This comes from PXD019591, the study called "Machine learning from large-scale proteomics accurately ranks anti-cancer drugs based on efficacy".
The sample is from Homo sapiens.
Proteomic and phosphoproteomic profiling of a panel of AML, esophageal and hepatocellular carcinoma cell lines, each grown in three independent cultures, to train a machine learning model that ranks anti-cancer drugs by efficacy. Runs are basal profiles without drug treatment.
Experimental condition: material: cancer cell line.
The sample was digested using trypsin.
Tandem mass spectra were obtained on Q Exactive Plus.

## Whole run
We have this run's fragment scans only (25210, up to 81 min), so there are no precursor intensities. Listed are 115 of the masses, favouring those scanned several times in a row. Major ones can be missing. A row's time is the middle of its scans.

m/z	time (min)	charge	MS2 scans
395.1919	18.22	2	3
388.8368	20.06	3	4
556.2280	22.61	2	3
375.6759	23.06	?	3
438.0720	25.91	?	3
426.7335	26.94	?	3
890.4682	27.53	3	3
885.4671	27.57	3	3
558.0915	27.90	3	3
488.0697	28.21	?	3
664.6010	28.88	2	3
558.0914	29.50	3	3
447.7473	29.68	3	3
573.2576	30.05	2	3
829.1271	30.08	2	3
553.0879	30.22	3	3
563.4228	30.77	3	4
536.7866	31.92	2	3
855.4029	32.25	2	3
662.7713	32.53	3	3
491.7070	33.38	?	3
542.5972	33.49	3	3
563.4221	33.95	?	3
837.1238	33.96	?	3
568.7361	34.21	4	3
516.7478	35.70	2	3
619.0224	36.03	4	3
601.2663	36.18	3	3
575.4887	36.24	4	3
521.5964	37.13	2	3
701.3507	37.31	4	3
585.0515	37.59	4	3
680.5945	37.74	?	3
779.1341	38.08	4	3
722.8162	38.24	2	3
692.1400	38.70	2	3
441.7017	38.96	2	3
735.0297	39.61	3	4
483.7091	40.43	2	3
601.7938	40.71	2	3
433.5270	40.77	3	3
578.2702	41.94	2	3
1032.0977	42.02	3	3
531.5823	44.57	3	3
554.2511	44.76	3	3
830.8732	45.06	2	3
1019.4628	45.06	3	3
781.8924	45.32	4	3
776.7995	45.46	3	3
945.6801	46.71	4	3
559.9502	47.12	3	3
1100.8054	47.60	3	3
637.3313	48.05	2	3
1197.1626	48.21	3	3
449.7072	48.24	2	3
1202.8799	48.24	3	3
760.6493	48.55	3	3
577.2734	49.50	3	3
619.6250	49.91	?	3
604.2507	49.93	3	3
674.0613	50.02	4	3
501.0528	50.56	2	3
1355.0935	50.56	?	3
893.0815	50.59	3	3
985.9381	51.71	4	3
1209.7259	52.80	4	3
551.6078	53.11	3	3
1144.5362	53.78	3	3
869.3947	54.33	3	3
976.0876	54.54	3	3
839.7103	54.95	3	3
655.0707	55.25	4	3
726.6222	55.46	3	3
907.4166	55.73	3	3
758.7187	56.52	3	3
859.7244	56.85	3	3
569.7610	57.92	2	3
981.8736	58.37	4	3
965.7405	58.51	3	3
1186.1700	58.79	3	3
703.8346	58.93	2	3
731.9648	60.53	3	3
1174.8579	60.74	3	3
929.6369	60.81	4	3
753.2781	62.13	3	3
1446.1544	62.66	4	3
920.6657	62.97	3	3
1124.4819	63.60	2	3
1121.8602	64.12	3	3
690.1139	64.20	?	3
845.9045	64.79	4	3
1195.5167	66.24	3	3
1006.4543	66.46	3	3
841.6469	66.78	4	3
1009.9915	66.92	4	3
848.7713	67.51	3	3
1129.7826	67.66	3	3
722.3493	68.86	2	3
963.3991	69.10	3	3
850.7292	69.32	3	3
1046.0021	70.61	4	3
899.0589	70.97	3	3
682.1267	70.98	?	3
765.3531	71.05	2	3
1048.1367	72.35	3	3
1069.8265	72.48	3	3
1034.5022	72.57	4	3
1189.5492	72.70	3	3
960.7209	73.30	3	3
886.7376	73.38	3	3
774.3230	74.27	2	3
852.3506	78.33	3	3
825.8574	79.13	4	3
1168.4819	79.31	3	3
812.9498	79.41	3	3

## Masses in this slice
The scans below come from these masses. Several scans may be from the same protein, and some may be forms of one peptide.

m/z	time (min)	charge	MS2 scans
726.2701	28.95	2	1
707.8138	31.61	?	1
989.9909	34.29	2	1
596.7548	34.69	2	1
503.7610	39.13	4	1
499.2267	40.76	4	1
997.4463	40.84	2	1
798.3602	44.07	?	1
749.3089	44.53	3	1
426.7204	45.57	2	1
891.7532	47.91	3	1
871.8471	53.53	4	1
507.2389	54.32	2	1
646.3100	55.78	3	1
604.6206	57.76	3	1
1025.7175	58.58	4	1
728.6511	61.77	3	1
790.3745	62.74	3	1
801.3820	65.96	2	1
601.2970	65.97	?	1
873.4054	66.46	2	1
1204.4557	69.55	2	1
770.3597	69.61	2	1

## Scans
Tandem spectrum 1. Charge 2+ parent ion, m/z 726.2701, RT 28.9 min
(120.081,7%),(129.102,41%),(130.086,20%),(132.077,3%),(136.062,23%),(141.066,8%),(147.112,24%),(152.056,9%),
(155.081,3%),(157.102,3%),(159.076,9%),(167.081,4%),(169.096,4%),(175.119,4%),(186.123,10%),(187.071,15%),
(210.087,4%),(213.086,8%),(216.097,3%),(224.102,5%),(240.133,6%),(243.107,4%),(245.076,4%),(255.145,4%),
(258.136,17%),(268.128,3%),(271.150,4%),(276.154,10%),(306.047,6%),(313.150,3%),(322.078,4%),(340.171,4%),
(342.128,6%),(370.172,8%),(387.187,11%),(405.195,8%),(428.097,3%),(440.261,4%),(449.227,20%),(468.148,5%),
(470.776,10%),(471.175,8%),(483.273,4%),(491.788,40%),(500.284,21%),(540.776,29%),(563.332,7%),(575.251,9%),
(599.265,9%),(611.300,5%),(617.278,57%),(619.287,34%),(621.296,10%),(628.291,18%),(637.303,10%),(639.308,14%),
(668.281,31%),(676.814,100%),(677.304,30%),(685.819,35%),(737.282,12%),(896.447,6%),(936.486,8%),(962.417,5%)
Peptide call: KGS[+79.9663]DS[+79.9663]SIPDEEK
Probability: 0.55
Could also be: KGS[+79.9663]DSS[+79.9663]IPDEEK, probability 0.40
Source protein: Probable JmjC domain-containing histone demethylation protein 2C (JMJD1C, Q15652)
Matched peaks (first sequence): 129.102 = y1-18 | 130.086 = y1-17 | 147.112 = y1 | 169.096 = b2-17 | 186.123 = b2 | 255.145 = b3-98 | 276.154 = y2 | 342.128 = int PDE | 370.172 = b4-98 | 387.187 = y3-18 | 405.195 = y3 | 468.148 = b4 | 471.175 = int PDEE | 599.265 = y5-18 | 617.278 = y5 | 737.282 = b7-98

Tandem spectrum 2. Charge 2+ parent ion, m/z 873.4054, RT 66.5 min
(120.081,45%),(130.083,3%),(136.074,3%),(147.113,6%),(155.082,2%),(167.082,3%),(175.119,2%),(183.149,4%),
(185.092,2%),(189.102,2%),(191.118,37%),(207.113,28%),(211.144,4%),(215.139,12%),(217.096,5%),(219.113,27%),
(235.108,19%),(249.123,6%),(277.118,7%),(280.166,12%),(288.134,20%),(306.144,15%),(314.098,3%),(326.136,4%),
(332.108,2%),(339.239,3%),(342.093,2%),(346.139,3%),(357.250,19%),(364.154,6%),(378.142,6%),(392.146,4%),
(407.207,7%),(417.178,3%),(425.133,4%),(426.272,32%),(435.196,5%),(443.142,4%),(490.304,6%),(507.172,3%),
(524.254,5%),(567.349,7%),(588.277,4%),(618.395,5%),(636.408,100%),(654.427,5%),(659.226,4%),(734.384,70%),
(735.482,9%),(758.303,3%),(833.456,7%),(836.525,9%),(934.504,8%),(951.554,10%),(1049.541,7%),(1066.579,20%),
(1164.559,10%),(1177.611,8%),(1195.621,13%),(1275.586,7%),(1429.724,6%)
Peptide call: AFSFEDDTVPLS[+79.9663]PLK
Probability: 0.99
Source protein: Gamma-adducin (ADD3, Q9UEY8)
Matched peaks: 120.081 = F immonium | 147.113 = y1 | 183.149 = int PL-28 | 191.118 = a2 | 207.113 = int FS-28 | 211.144 = int PL | 217.096 = int FS-18 | 219.113 = b2 | 235.108 = int FS | 249.123 = int FE-28 | 277.118 = int FE | 288.134 = b3-18 | 306.144 = b3 | 314.098 = int DDT-18 | 332.108 = int DDT | 339.239 = y3-18 | 346.139 = int SFE-18 | 357.250 = y3 | 364.154 = int SFE | 378.142 = int PLS[+79.9663] | 392.146 = int FED | 426.272 = y4-98 | 507.172 = int FEDD | 524.254 = y4 | 588.277 = int PLS[+79.9663]PL | 636.408 = y6-98 | 734.384 = y6 | 735.482 = y7-98 | 833.456 = y7 | 836.525 = y8-98 | 934.504 = y8 | 951.554 = y9-98 | 1049.541 = y9 | 1066.579 = y10-98 | 1164.559 = y10 | 1195.621 = y11-98 | 1275.586 = y11-18 | 1429.724 = y13-98

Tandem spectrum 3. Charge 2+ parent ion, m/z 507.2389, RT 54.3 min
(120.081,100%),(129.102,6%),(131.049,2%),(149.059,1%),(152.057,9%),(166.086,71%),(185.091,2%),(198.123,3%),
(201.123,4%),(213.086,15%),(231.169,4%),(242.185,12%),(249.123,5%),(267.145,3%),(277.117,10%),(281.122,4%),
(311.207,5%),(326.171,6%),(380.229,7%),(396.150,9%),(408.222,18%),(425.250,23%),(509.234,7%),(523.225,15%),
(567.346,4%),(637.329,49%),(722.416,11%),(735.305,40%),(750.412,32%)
Peptide call: KLS[+79.9663]NPDIF
Probability: 0.99
Source protein: Microtubule-associated serine/threonine-protein kinase 2 (MAST2, Q6P0Q8)
Matched peaks: 120.081 = F immonium | 166.086 = y1 | 185.091 = int PD-28 | 213.086 = int PD | 242.185 = b2 | 311.207 = b3-98 | 326.171 = int PDI | 425.250 = b4-98 | 523.225 = b4 | 637.329 = b6-98 | 735.305 = b6 | 750.412 = b7-98

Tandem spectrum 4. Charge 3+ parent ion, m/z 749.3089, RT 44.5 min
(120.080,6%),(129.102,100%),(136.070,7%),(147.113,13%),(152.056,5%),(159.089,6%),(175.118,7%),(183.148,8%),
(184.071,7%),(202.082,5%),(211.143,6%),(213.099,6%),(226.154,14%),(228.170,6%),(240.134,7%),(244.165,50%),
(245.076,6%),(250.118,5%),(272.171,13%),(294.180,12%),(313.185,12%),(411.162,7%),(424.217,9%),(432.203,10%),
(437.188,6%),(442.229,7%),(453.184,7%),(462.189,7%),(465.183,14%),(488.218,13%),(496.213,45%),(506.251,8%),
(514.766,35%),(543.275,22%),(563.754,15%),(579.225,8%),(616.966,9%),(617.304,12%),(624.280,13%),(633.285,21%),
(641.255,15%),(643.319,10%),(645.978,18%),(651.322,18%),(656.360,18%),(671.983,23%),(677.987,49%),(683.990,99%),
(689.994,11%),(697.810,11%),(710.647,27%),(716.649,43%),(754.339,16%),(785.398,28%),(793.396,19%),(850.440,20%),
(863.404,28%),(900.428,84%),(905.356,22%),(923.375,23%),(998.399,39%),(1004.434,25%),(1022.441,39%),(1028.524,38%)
Peptide call: GGSGS[+79.9663]HNWGTVKDELTES[+79.9663]PK
Probability: 0.85
Could also be: GGS[+79.9663]GSHNWGTVKDELTES[+79.9663]PK, probability 0.15
Source protein: SERPINE1 mRNA-binding protein 1 (SERBP1, Q8NC51)
Matched peaks (first sequence): 129.102 = y1-18 | 147.113 = y1 | 159.089 = W immonium | 184.071 = b3-18 | 202.082 = b3 | 226.154 = y2-18 | 228.170 = int VK | 244.165 = y2 | 245.076 = int DE | 313.185 = y3-98 | 411.162 = y3 | 442.229 = y4-98 | 462.189 = b10-98^2 | 465.183 = b6-98 | 514.766 = y9-98^2 | 543.275 = y5-98 | 563.754 = y9^2 | 579.225 = b7-98 | 633.285 = b13-98^2 | 641.255 = y5 | 656.360 = y6-98 | 697.810 = b14-98^2 | 716.649 = precursor-98^3 | 754.339 = y6 | 785.398 = y7-98 | 793.396 = y14-98^2 | 900.428 = y8-98 | 923.375 = b10-98 | 998.399 = y8 | 1022.441 = b11-98 | 1028.524 = y9-98

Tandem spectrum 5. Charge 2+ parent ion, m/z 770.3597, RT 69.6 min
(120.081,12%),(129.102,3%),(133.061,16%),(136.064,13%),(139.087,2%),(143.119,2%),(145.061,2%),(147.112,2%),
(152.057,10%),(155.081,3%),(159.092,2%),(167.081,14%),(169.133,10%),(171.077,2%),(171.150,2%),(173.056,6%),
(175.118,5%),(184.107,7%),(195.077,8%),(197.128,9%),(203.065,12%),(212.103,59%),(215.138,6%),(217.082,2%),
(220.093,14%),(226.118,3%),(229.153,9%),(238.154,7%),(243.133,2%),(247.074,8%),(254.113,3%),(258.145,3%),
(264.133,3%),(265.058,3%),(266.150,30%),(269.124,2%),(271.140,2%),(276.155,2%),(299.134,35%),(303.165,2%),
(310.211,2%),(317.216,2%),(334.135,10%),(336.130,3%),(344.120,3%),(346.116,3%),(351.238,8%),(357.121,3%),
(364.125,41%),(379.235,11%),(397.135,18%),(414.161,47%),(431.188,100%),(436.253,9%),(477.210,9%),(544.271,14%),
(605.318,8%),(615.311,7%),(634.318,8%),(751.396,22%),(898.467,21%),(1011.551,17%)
Peptide call: S[+79.9663]PVIGSEVFLPNSN
Probability: 0.99
Source protein: Protein PML (PML, P29590)
Matched peaks: 120.081 = F immonium | 133.061 = y1 | 145.061 = int GS | 167.081 = b2-98 | 169.133 = int PV-28 | 184.107 = int PN-28 | 197.128 = int PV | 203.065 = y2-17 | 212.103 = int PN | 217.082 = int SE | 220.093 = y2 | 258.145 = int IGS | 265.058 = b2 | 266.150 = b3-98 | 299.134 = int PNS | 310.211 = int PVI | 334.135 = y3 | 336.130 = a3 | 346.116 = b3-18 | 364.125 = b3 | 379.235 = b4-98 | 414.161 = y4-17 | 431.188 = y4 | 436.253 = b5-98 | 477.210 = b4 | 544.271 = y5 | 751.396 = b8-98 | 898.467 = b9-98 | 1011.551 = b10-98

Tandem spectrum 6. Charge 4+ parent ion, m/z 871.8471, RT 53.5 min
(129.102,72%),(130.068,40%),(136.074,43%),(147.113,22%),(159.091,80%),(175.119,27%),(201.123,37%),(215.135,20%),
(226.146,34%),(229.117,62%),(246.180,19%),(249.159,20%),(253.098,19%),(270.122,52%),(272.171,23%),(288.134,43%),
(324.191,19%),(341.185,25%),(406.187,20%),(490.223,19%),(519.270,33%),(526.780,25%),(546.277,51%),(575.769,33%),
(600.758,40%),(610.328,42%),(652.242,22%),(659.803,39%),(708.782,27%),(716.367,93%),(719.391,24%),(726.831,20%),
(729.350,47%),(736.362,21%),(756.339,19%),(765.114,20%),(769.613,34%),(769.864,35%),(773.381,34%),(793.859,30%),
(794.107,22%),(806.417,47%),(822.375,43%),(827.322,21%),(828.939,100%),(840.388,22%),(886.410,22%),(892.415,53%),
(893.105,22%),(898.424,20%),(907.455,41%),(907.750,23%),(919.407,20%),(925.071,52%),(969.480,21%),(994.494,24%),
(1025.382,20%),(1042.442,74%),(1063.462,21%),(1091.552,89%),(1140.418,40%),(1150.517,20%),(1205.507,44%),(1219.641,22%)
Peptide call: WTIS[+79.9663]S[+79.9663]S[+79.9663]DES[+79.9663]EEEKPKPDKPSTSSLLC[+57.0215]AR
Probability: 0.70
Source protein: Tyrosyl-DNA phosphodiesterase 1 (TDP1, Q9NUW8), if the peptide is right
Matched peaks: 159.091 = W immonium | 175.119 = y1 | 270.122 = b2-18 | 288.134 = b2 | 406.187 = y3 | 519.270 = y4 | 546.277 = y10^2 | 610.328 = y11^2 | 716.367 = y13^2 | 719.391 = y6 | 806.417 = y7 | 828.939 = y15^2 | 907.455 = y8 | 994.494 = y9 | 1091.552 = y10 | 1219.641 = y11

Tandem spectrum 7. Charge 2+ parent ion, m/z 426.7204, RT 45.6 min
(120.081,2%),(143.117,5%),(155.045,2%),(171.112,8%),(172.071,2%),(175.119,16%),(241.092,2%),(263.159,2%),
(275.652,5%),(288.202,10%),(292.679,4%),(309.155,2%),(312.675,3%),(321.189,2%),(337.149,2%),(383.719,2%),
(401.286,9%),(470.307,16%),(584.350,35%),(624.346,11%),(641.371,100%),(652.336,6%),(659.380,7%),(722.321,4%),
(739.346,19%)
Peptide call: LGNS[+79.9663]LLR
Probability: 0.98
Source protein: Nuclear mitotic apparatus protein 1 (NUMA1, Q14980)
Matched peaks: 143.117 = a2 | 171.112 = b2 | 172.071 = int GN | 175.119 = y1 | 288.202 = y2 | 292.679 = y5-98^2 | 321.189 = y6-98^2 | 401.286 = y3 | 470.307 = y4-98 | 584.350 = y5-98 | 641.371 = y6-98 | 722.321 = y6-17 | 739.346 = y6

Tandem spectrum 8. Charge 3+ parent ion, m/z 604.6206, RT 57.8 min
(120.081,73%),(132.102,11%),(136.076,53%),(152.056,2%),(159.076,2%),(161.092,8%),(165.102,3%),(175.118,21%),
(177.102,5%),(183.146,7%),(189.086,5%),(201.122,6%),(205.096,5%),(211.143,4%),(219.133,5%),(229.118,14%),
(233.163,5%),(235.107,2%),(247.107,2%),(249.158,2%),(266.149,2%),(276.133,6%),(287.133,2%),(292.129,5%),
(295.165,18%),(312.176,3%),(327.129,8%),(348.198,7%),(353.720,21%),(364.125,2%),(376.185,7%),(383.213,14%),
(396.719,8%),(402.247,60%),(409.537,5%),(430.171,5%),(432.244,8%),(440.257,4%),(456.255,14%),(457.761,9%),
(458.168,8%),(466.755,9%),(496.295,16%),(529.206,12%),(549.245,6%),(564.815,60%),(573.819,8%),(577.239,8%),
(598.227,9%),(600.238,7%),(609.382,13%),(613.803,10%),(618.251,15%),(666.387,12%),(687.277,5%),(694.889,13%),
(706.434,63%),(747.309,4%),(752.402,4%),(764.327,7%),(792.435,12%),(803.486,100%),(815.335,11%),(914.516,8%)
Peptide call: TSSS[+79.9663]FSGFQPPLLAHR
Probability: 0.45
Could also be: TSS[+79.9663]SFSGFQPPLLAHR, probability 0.30; TSSSFS[+79.9663]GFQPPLLAHR, probability 0.20
Source protein: Differentially expressed in FDCP 6 homolog (DEF6, Q9H4E7)
Matched peaks (first sequence): 120.081 = F immonium | 161.092 = a2 | 175.118 = y1 | 177.102 = int GF-28 | 189.086 = b2 | 205.096 = int GF | 211.143 = int PL | 235.107 = int FS | 276.133 = int FQ | 292.129 = int FSG | 312.176 = y2 | 353.720 = y6^2 | 383.213 = y3 | 402.247 = y7^2 | 457.761 = y8-17^2 | 496.295 = y4 | 609.382 = y5 | 706.434 = y6 | 803.486 = y7 | 914.516 = y8-17

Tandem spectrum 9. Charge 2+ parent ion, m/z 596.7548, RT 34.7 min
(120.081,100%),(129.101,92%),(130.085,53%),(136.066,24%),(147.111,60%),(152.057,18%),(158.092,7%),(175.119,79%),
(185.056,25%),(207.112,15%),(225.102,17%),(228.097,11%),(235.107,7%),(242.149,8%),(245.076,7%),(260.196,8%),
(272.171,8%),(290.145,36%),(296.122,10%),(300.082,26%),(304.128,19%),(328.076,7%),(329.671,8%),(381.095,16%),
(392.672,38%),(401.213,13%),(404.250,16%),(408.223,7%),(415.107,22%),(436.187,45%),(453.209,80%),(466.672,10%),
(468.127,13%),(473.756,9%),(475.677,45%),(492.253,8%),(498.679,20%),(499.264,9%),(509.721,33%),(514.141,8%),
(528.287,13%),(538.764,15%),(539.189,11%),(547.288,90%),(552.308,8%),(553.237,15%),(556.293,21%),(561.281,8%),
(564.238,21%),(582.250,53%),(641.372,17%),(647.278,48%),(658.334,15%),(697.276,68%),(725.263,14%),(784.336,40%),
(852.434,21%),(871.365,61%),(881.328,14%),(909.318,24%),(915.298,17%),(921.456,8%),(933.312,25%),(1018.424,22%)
Peptide call: SSFSHY[+79.9663]SGLK
Probability: 0.99
Source protein: SERPINE1 mRNA-binding protein 1 (SERBP1, Q8NC51)
Matched peaks: 120.081 = F immonium | 129.101 = y1-18 | 130.085 = y1-17 | 147.111 = y1 | 260.196 = y2 | 304.128 = b3-18 | 392.672 = y6^2 | 404.250 = y4 | 436.187 = y7^2 | 468.127 = int SHY[+79.9663] | 509.721 = y8^2 | 553.237 = y9^2 | 647.278 = y5 | 784.336 = y6 | 871.365 = y7 | 915.298 = b8-18 | 933.312 = b8 | 1018.424 = y8

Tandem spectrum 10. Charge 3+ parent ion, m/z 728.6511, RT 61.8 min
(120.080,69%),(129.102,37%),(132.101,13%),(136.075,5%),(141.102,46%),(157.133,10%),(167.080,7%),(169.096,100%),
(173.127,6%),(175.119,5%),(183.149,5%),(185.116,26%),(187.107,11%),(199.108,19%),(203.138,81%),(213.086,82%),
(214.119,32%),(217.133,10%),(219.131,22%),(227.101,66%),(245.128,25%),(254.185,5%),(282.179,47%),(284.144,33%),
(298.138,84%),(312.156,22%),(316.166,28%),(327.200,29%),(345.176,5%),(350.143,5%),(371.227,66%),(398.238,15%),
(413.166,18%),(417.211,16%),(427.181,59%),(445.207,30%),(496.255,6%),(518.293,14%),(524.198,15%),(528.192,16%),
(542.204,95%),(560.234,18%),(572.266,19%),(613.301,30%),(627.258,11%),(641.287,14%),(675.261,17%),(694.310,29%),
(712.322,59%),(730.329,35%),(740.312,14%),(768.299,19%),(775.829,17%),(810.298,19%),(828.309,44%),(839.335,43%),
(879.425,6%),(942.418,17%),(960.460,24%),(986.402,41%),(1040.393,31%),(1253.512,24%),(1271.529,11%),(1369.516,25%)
Peptide call: TDKSS[+79.9663]ASAPDVDDPEAFPALA
Probability: 0.40
Could also be: TDKS[+79.9663]SASAPDVDDPEAFPALA, probability 0.35; TDKSSAS[+79.9663]APDVDDPEAFPALA, probability 0.10
Source protein: SERPINE1 mRNA-binding protein 1 (SERBP1, Q8NC51)
Matched peaks (first sequence): 120.080 = F immonium | 203.138 = y2 | 282.179 = int PAL | 298.138 = int PEA | 312.156 = int PDV | 316.166 = int AFP | 345.176 = b3 | 371.227 = y4 | 413.166 = int DPEA | 427.181 = int PDVD | 445.207 = int PEAF | 518.293 = y5 | 542.204 = int PDVDD | 572.266 = b6-98 | 730.329 = b8-98 | 810.298 = b8-18 | 828.309 = b8 | 942.418 = b10-98 | 1040.393 = b10 | 1271.529 = b13-98 | 1369.516 = b13

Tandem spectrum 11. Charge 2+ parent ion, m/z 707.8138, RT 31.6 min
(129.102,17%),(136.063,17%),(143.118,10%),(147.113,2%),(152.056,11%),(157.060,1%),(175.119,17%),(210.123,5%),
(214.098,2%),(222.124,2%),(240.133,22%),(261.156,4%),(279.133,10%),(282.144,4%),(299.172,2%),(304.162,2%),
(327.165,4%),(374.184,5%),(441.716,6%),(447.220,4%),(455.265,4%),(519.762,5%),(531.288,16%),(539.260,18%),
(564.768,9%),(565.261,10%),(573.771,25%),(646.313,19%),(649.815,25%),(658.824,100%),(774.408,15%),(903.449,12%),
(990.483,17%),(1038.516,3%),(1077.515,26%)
Peptide call: GLS[+79.9663]SSEKDNIER
Probability: 0.99
Source protein: ZZ-type zinc finger-containing protein 3 (ZZZ3, Q8IYH5)
Matched peaks: 143.118 = a2 | 175.119 = y1 | 240.133 = b3-98 | 304.162 = y2 | 327.165 = b4-98 | 531.288 = y4 | 539.260 = y9^2 | 573.771 = y10-98^2 | 646.313 = y5 | 658.824 = precursor-98^2 | 774.408 = y6 | 903.449 = y7 | 990.483 = y8 | 1077.515 = y9

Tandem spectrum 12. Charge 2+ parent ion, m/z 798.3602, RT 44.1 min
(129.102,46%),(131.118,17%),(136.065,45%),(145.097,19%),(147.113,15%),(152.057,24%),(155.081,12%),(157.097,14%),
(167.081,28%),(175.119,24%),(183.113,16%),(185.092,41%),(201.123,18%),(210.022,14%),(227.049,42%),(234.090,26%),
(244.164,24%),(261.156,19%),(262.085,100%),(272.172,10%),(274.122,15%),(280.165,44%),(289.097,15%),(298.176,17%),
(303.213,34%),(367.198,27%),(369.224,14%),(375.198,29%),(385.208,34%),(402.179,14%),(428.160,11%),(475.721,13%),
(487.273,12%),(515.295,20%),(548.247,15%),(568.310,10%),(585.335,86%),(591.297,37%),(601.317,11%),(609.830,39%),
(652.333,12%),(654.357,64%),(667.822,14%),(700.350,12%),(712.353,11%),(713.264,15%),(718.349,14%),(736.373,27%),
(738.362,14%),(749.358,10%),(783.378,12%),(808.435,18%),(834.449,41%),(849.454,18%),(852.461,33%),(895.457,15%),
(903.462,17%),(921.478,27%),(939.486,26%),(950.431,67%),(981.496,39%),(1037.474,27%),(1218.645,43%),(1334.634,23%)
Peptide call: TC[+57.0215]PSLSPTS[+79.9663]PLNNK
Probability: 0.98
Source protein: E3 SUMO-protein ligase PIAS1 (PIAS1, O75925)
Matched peaks: 129.102 = y1-18 | 147.113 = y1 | 234.090 = a2 | 261.156 = y2 | 262.085 = b2 | 280.165 = int PSL-18 | 298.176 = int PSL | 375.198 = y3 | 385.208 = int PSLS | 428.160 = b4-18 | 475.721 = y8^2 | 568.310 = y5-17 | 585.335 = y5 | 654.357 = y6-98 | 667.822 = y12^2 | 852.461 = y8-98 | 939.486 = y9-98 | 950.431 = y8 | 1037.474 = y9 | 1334.634 = y12

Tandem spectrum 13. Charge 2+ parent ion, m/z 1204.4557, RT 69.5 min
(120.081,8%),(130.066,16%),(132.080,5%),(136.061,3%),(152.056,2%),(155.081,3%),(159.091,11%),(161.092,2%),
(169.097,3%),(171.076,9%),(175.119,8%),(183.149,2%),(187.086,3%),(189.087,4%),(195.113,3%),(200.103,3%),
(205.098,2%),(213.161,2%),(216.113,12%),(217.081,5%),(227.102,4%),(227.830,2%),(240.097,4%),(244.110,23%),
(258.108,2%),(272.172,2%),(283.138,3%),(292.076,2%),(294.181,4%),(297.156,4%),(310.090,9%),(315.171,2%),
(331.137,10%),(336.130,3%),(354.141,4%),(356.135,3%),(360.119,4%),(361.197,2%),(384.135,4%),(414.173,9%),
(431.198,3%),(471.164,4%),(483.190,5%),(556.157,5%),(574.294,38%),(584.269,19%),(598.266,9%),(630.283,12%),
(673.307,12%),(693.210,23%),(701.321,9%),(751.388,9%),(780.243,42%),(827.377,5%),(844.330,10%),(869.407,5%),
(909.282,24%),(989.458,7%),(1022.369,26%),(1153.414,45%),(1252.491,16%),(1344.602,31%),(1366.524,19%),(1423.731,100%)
Peptide call: GWSTSENS[+79.9663]LNVMLESHMDC[+57.0215]M
Probability: 0.70
Could also be: GWSTS[+79.9663]ENSLNVMLESHMDC[+57.0215]M, probability 0.15; GWST[+79.9663]SENSLNVMLESHMDC[+57.0215]M, probability 0.10
Source protein: Histone chaperone ASF1A (ASF1A, Q9Y294)
Matched peaks (first sequence): 159.091 = W immonium | 161.092 = int ST-28 | 171.076 = int ST-18 | 189.087 = int ST | 216.113 = a2 | 217.081 = int SE | 244.110 = b2 | 292.076 = y2-18 | 310.090 = y2 | 331.137 = b3 | 336.130 = int ESH-18 | 354.141 = int ESH | 356.135 = int SHM | 384.135 = int HMD | 414.173 = b4-18 | 471.164 = int SHMD | 556.157 = y4 | 693.210 = y5 | 780.243 = y6 | 909.282 = y7 | 1022.369 = y8 | 1153.414 = y9 | 1252.491 = y10 | 1366.524 = y11

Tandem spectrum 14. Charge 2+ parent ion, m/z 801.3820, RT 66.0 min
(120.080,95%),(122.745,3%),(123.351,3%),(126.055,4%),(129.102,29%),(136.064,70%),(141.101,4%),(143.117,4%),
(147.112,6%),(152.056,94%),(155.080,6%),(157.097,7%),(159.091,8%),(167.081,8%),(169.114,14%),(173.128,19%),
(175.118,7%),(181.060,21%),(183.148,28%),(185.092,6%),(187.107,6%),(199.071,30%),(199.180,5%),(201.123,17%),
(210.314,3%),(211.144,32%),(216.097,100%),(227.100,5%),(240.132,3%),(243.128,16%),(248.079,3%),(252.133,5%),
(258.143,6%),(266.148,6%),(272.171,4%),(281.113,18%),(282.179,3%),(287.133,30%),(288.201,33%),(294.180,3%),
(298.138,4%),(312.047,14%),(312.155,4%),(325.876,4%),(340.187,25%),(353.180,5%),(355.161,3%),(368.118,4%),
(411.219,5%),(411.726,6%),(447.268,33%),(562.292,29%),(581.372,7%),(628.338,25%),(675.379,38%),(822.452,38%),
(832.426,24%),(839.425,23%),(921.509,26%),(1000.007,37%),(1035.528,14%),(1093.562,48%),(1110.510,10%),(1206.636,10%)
Peptide call: LDS[+79.9663]LGDVFLDSGRK
Probability: 0.99
Source protein: Nuclear mitotic apparatus protein 1 (NUMA1, Q14980)
Matched peaks: 120.080 = F immonium | 129.102 = y1-18 | 147.112 = y1 | 201.123 = a2 | 298.138 = b3-98 | 368.118 = a3 | 411.219 = b4-98 | 411.726 = y7^2 | 447.268 = y4 | 562.292 = y5 | 675.379 = y6 | 822.452 = y7 | 921.509 = y8 | 1093.562 = y10 | 1206.636 = y11

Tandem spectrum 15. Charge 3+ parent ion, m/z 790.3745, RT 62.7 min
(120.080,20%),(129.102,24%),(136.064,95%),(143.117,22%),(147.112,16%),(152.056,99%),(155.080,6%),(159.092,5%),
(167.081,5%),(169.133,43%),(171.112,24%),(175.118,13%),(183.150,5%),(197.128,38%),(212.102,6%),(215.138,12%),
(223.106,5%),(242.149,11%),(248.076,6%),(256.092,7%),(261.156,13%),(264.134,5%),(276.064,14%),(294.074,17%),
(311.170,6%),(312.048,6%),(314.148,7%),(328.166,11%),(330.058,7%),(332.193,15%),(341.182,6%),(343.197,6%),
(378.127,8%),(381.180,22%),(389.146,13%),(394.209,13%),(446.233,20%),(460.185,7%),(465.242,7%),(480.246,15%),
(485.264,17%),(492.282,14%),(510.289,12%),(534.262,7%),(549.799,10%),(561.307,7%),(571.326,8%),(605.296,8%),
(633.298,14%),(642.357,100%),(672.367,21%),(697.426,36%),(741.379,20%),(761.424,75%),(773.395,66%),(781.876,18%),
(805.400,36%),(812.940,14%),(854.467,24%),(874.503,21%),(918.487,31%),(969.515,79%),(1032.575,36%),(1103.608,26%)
Peptide call: EGSYSSLS[+79.9663]PPTLTPVMPVNAGGK
Probability: 0.30
Could also be: EGSY[+79.9663]SSLSPPTLTPVMPVNAGGK, probability 0.15; EGSYSSLSPPTLT[+79.9663]PVMPVNAGGK, probability 0.10; EGSYS[+79.9663]SLSPPTLTPVMPVNAGGK, probability 0.10
Source protein: Probable JmjC domain-containing histone demethylation protein 2C (JMJD1C, Q15652), if the peptide is right
Matched peaks (first sequence): 129.102 = y1-18 | 147.112 = y1 | 256.092 = b3-18 | 261.156 = y3 | 311.170 = int PVN | 328.166 = int PVM | 332.193 = y4 | 446.233 = y5 | 485.264 = y10^2 | 510.289 = int PPTLT | 642.357 = y7 | 773.395 = y8 | 969.515 = y10

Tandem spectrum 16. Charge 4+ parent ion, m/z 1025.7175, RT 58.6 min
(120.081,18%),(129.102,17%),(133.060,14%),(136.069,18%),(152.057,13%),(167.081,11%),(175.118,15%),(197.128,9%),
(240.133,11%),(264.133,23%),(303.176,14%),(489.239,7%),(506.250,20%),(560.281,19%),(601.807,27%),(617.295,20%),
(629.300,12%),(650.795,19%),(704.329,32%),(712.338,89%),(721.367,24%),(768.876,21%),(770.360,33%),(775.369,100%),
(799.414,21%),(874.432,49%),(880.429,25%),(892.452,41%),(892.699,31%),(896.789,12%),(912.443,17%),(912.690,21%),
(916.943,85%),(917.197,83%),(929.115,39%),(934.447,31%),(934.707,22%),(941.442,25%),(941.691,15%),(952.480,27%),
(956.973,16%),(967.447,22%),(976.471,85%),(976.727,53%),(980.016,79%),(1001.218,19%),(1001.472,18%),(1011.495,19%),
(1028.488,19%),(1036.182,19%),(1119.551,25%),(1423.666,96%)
Peptide call: none found

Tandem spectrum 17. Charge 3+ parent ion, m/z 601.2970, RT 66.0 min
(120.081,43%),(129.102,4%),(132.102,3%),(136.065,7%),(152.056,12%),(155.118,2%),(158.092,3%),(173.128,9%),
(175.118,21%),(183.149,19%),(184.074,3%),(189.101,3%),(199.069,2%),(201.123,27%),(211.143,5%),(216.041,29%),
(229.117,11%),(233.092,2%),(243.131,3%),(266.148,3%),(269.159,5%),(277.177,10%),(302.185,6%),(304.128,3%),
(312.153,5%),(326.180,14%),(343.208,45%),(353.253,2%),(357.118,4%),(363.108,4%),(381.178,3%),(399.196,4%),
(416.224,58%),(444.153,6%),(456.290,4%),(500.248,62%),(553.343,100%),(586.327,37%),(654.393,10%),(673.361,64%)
Peptide call: VESLESLY[+79.9663]FTPIPAR
Probability: 0.45
Could also be: VESLES[+79.9663]LYFTPIPAR, probability 0.40; VES[+79.9663]LESLYFTPIPAR, probability 0.10
Source protein: Nuclear mitotic apparatus protein 1 (NUMA1, Q14980)
Matched peaks (first sequence): 120.081 = F immonium | 158.092 = y1-17 | 175.118 = y1 | 183.149 = int PI-28 | 201.123 = a2 | 211.143 = int PI | 216.041 = Y(ph) immonium | 229.117 = b2 | 243.131 = int LE | 277.177 = y5^2 | 326.180 = y3-17 | 343.208 = y3 | 357.118 = int LY[+79.9663] | 444.153 = int SLY[+79.9663] | 456.290 = y4 | 553.343 = y5 | 654.393 = y6

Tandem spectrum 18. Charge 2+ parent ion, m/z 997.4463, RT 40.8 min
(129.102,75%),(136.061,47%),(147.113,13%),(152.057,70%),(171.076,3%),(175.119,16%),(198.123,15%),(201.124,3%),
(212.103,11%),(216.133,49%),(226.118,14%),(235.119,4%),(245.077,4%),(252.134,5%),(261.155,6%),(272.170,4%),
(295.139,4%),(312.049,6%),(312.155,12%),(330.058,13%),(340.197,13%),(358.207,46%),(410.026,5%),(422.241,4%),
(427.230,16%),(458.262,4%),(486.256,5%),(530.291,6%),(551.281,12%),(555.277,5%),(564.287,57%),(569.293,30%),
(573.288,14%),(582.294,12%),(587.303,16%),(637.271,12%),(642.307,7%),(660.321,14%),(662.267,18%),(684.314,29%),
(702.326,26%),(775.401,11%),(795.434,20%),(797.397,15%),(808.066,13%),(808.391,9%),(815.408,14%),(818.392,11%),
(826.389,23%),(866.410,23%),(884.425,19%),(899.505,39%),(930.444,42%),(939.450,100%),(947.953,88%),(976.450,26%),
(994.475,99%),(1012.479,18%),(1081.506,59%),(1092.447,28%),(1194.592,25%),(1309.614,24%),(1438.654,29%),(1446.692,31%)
Peptide call: ELSKEDLSPAFDHS[+79.9663]PNK
Probability: 0.99
Source protein: Tyrosine-protein phosphatase non-receptor type 2 (PTPN2, P17706)
Matched peaks: 129.102 = y1-18 | 147.113 = y1 | 198.123 = int SK-18 | 201.124 = int LS | 212.103 = int PN | 216.133 = int SK | 245.077 = int ED | 261.155 = y2 | 312.155 = b3-18 | 340.197 = y3-18 | 358.207 = y3 | 427.230 = y4-98 | 458.262 = b4 | 486.256 = int KEDL | 564.287 = y5-98 | 569.293 = b5-18 | 587.303 = b5 | 662.267 = y5 | 684.314 = b6-18 | 702.326 = b6 | 797.397 = b7-18 | 815.408 = b7 | 818.392 = b15-98^2 | 826.389 = y7-98 | 884.425 = b8-18 | 994.475 = y9-98 | 1081.506 = y10-98 | 1092.447 = y9 | 1194.592 = y11-98 | 1309.614 = y12-98 | 1438.654 = y13-98

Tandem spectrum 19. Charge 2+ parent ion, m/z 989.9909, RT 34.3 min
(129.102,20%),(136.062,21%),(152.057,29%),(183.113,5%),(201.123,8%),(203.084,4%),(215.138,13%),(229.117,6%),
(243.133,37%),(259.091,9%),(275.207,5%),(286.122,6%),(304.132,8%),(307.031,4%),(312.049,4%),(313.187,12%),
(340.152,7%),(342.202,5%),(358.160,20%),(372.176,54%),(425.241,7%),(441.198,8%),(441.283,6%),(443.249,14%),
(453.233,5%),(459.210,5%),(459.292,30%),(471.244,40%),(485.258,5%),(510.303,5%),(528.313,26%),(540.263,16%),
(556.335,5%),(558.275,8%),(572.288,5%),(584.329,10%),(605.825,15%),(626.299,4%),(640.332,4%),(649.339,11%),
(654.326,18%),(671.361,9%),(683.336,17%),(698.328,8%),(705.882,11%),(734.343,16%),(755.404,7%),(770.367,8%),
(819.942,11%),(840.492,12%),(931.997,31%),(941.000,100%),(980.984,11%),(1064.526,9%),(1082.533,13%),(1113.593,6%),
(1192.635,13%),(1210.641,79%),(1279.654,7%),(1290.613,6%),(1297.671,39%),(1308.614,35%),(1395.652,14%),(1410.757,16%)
Peptide call: IEEVLSPEGSPSKS[+79.9663]PSKK
Probability: 0.95
Source protein: Gamma-adducin (ADD3, Q9UEY8)
Matched peaks: 129.102 = y1-18 | 183.113 = int LS-18 | 201.123 = int LS | 215.138 = a2 | 229.117 = int EV | 243.133 = b2 | 259.091 = int EE | 275.207 = y2 | 313.187 = int PSK | 340.152 = int EEV-18 | 342.202 = int EVL | 358.160 = int EEV | 372.176 = b3 | 441.283 = y4-18 | 443.249 = a4 | 453.233 = b4-18 | 459.292 = y4 | 471.244 = b4 | 528.313 = y5-98 | 556.335 = a5 | 584.329 = b5 | 605.825 = y12-98^2 | 649.339 = y13-98^2 | 671.361 = b6 | 698.328 = y13^2 | 705.882 = y14-98^2 | 819.942 = y16-98^2 | 840.492 = y8-98 | 941.000 = precursor-98^2 | 980.984 = precursor-18^2 | 1082.533 = y10 | 1113.593 = y11-98 | 1210.641 = y12-98 | 1290.613 = y12-18 | 1297.671 = y13-98 | 1308.614 = y12 | 1395.652 = y13 | 1410.757 = y14-98

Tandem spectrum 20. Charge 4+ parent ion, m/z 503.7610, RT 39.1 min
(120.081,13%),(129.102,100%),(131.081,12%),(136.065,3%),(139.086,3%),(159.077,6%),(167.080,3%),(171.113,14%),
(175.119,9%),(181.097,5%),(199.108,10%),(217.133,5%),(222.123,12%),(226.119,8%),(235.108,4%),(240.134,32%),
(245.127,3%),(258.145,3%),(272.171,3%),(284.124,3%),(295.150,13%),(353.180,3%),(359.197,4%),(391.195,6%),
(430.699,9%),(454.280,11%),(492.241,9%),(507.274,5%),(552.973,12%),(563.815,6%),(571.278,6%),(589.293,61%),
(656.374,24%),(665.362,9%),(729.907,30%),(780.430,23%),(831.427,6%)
Peptide call: EKPTFGKLS[+79.9663]INKPTSER
Probability: 0.99
Source protein: Kinetochore protein NDC80 homolog (NDC80, O14777)
Matched peaks: 120.081 = F immonium | 171.113 = int PT-28 | 175.119 = y1 | 181.097 = int PT-18 | 199.108 = int PT | 240.134 = b2-18 | 258.145 = b2 | 295.150 = y5^2 | 359.197 = y6^2 | 391.195 = y3 | 492.241 = y4 | 507.274 = y9-98^2 | 563.815 = y10-98^2 | 571.278 = y5-18 | 589.293 = y5 | 656.374 = y12-98^2 | 729.907 = y13-98^2 | 780.430 = y14-98^2 | 831.427 = y7

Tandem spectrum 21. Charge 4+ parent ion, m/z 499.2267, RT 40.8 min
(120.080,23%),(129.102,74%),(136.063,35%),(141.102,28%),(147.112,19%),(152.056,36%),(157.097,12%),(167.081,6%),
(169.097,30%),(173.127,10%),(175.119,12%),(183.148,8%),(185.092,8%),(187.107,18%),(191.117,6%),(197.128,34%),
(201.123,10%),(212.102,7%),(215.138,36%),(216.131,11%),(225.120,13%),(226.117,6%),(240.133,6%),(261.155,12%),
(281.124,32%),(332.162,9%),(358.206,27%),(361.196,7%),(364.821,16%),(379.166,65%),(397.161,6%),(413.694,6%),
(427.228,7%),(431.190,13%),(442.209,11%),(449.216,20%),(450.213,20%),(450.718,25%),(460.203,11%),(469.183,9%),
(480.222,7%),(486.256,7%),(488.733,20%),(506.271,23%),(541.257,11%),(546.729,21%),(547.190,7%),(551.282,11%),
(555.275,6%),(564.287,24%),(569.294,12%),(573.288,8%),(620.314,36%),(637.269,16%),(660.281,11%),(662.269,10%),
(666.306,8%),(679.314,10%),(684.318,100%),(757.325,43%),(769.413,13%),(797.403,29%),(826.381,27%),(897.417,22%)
Same neutral mass as scan 18, at another charge and at about the same time. The peaks in common include that scan's y1, y2, y3 and y5.
Peptide call: ELSKEDLSPAFDHS[+79.9663]PNK
Probability: 0.99
Source protein: Tyrosine-protein phosphatase non-receptor type 2 (PTPN2, P17706)
Matched peaks: 120.080 = F immonium | 129.102 = y1-18 | 147.112 = y1 | 215.138 = a2 | 225.120 = b2-18 | 261.155 = y2 | 358.206 = y3 | 364.821 = y9^3 | 413.694 = y7-98^2 | 427.228 = y4-98 | 431.190 = int PAFD | 449.216 = y8-98^2 | 460.203 = int SKED | 486.256 = int KEDL | 541.257 = y10-98^2 | 546.729 = y9^2 | 564.287 = y5-98 | 569.294 = b5-18 | 662.269 = y5 | 679.314 = y6-98 | 684.318 = b6-18 | 797.403 = b7-18 | 826.381 = y7-98 | 897.417 = y8-98

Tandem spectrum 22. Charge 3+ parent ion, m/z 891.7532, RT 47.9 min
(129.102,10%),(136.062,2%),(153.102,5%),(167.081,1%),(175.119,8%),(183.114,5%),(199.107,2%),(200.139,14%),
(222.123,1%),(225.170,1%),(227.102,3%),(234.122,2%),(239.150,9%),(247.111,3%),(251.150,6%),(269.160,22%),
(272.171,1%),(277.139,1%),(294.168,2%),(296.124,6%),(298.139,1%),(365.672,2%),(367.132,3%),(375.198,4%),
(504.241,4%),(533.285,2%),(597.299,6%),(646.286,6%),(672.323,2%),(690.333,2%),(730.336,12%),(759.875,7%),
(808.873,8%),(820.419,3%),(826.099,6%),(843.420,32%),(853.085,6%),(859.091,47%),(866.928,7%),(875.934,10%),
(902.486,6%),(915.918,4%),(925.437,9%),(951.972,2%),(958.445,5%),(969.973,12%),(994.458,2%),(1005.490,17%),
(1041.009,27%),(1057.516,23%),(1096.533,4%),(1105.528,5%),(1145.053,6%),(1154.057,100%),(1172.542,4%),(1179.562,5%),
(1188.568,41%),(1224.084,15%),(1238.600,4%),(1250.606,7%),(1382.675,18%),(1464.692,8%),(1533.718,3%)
Peptide call: KAS[+79.9663]PEAASTPRDPIDVDLPEEAER
Probability: 0.99
Source protein: Protein PML (PML, P29590)
Matched peaks: 175.119 = y1 | 183.114 = b2-17 | 199.107 = int TP | 200.139 = b2 | 227.102 = int PE | 269.160 = b3-98 | 298.139 = int PEA | 365.672 = y6^2 | 375.198 = y3 | 504.241 = y4 | 597.299 = b12-98^2 | 646.286 = b12^2 | 730.336 = y6 | 759.875 = b15-98^2 | 808.873 = b15^2 | 843.420 = y7 | 859.091 = precursor-98^3 | 866.928 = b17-98^2 | 875.934 = y15^2 | 915.918 = b17^2 | 958.445 = y8 | 969.973 = y17^2 | 1005.490 = y18^2 | 1041.009 = y19^2 | 1057.516 = y9 | 1096.533 = y20-18^2 | 1105.528 = y20^2 | 1145.053 = y21-18^2 | 1154.057 = y21^2 | 1172.542 = y10 | 1188.568 = y22-98^2 | 1224.084 = y23-98^2 | 1382.675 = y12

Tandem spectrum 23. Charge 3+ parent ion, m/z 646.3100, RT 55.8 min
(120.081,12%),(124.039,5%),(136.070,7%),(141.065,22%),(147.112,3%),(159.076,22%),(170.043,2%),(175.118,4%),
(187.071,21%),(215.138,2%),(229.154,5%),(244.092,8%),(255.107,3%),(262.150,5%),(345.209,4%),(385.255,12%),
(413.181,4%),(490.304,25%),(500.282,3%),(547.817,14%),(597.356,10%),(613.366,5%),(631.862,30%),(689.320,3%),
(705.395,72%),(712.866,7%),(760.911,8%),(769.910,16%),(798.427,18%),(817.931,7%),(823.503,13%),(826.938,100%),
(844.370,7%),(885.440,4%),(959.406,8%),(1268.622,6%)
Peptide call: GEGGEFS[+79.9663]VDRPIIDRPI
Probability: 0.99
Source protein: SERPINE1 mRNA-binding protein 1 (SERBP1, Q8NC51)
Matched peaks: 120.081 = F immonium | 159.076 = a2 | 187.071 = b2 | 229.154 = y2 | 244.092 = b3 | 385.255 = y3 | 490.304 = y8^2 | 500.282 = y4 | 547.817 = y9^2 | 597.356 = y10^2 | 613.366 = y5 | 631.862 = y11-98^2 | 705.395 = y12-98^2 | 769.910 = y13-98^2 | 798.427 = y14-98^2 | 823.503 = y7 | 826.938 = y15-98^2

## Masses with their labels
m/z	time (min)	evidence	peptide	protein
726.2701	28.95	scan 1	KGS[+79.9663]DS[+79.9663]SIPDEEK (site uncertain)	JMJD1C
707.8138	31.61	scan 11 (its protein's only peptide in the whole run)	GLS[+79.9663]SSEKDNIER	ZZZ3 (rests on one peptide)
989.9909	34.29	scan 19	IEEVLSPEGSPSKS[+79.9663]PSKK	ADD3
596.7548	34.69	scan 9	SSFSHY[+79.9663]SGLK	SERBP1
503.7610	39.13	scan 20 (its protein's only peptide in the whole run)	EKPTFGKLS[+79.9663]INKPTSER	NDC80 (rests on one peptide)
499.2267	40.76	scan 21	ELSKEDLSPAFDHS[+79.9663]PNK	PTPN2
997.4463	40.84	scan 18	ELSKEDLSPAFDHS[+79.9663]PNK	PTPN2
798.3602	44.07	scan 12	TC[+57.0215]PSLSPTS[+79.9663]PLNNK	PIAS1
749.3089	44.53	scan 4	GGSGS[+79.9663]HNWGTVKDELTES[+79.9663]PK (site uncertain)	SERBP1
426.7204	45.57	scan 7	LGNS[+79.9663]LLR	NUMA1
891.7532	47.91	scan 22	KAS[+79.9663]PEAASTPRDPIDVDLPEEAER	PML
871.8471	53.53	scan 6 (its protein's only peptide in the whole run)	WTIS[+79.9663]S[+79.9663]S[+79.9663]DES[+79.9663]EEEKPKPDKPSTSSLLC[+57.0215]AR (uncertain)	TDP1, if the peptide is right (rests on one peptide)
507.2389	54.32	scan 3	KLS[+79.9663]NPDIF	MAST2
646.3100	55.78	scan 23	GEGGEFS[+79.9663]VDRPIIDRPI	SERBP1
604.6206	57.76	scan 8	TSSS[+79.9663]FSGFQPPLLAHR (site uncertain)	DEF6
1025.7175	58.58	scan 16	no label	-
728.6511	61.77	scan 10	TDKSS[+79.9663]ASAPDVDDPEAFPALA (site uncertain)	SERBP1
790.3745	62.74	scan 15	EGSYSSLS[+79.9663]PPTLTPVMPVNAGGK (only a guess)	JMJD1C, if the peptide is right
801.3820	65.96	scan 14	LDS[+79.9663]LGDVFLDSGRK	NUMA1
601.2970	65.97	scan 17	VESLESLY[+79.9663]FTPIPAR (site uncertain)	NUMA1
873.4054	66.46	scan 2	AFSFEDDTVPLS[+79.9663]PLK	ADD3
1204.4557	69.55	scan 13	GWSTSENS[+79.9663]LNVMLESHMDC[+57.0215]M (site uncertain)	ASF1A
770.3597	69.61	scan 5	S[+79.9663]PVIGSEVFLPNSN	PML

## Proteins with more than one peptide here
- Scans 2 and 19: 2 peptides of Gamma-adducin (ADD3, Q9UEY8). These scans cover residues 412-426 and 668-685 of its 706 residues.
- Scans 4, 9, 10 and 23: 4 peptides of SERPINE1 mRNA-binding protein 1 (SERBP1, Q8NC51). These scans cover residues 146-162, 202-211, 217-236 and 388-408 of its 408 residues.
- Scans 5 and 22: 2 peptides of Protein PML (PML, P29590). These scans cover residues 401-424 and 530-543 of its 882 residues.
- Scans 7, 14 and 17: 3 peptides of Nuclear mitotic apparatus protein 1 (NUMA1, Q14980). These scans cover residues 1767-1781, 1790-1803 and 2059-2065 of its 2115 residues.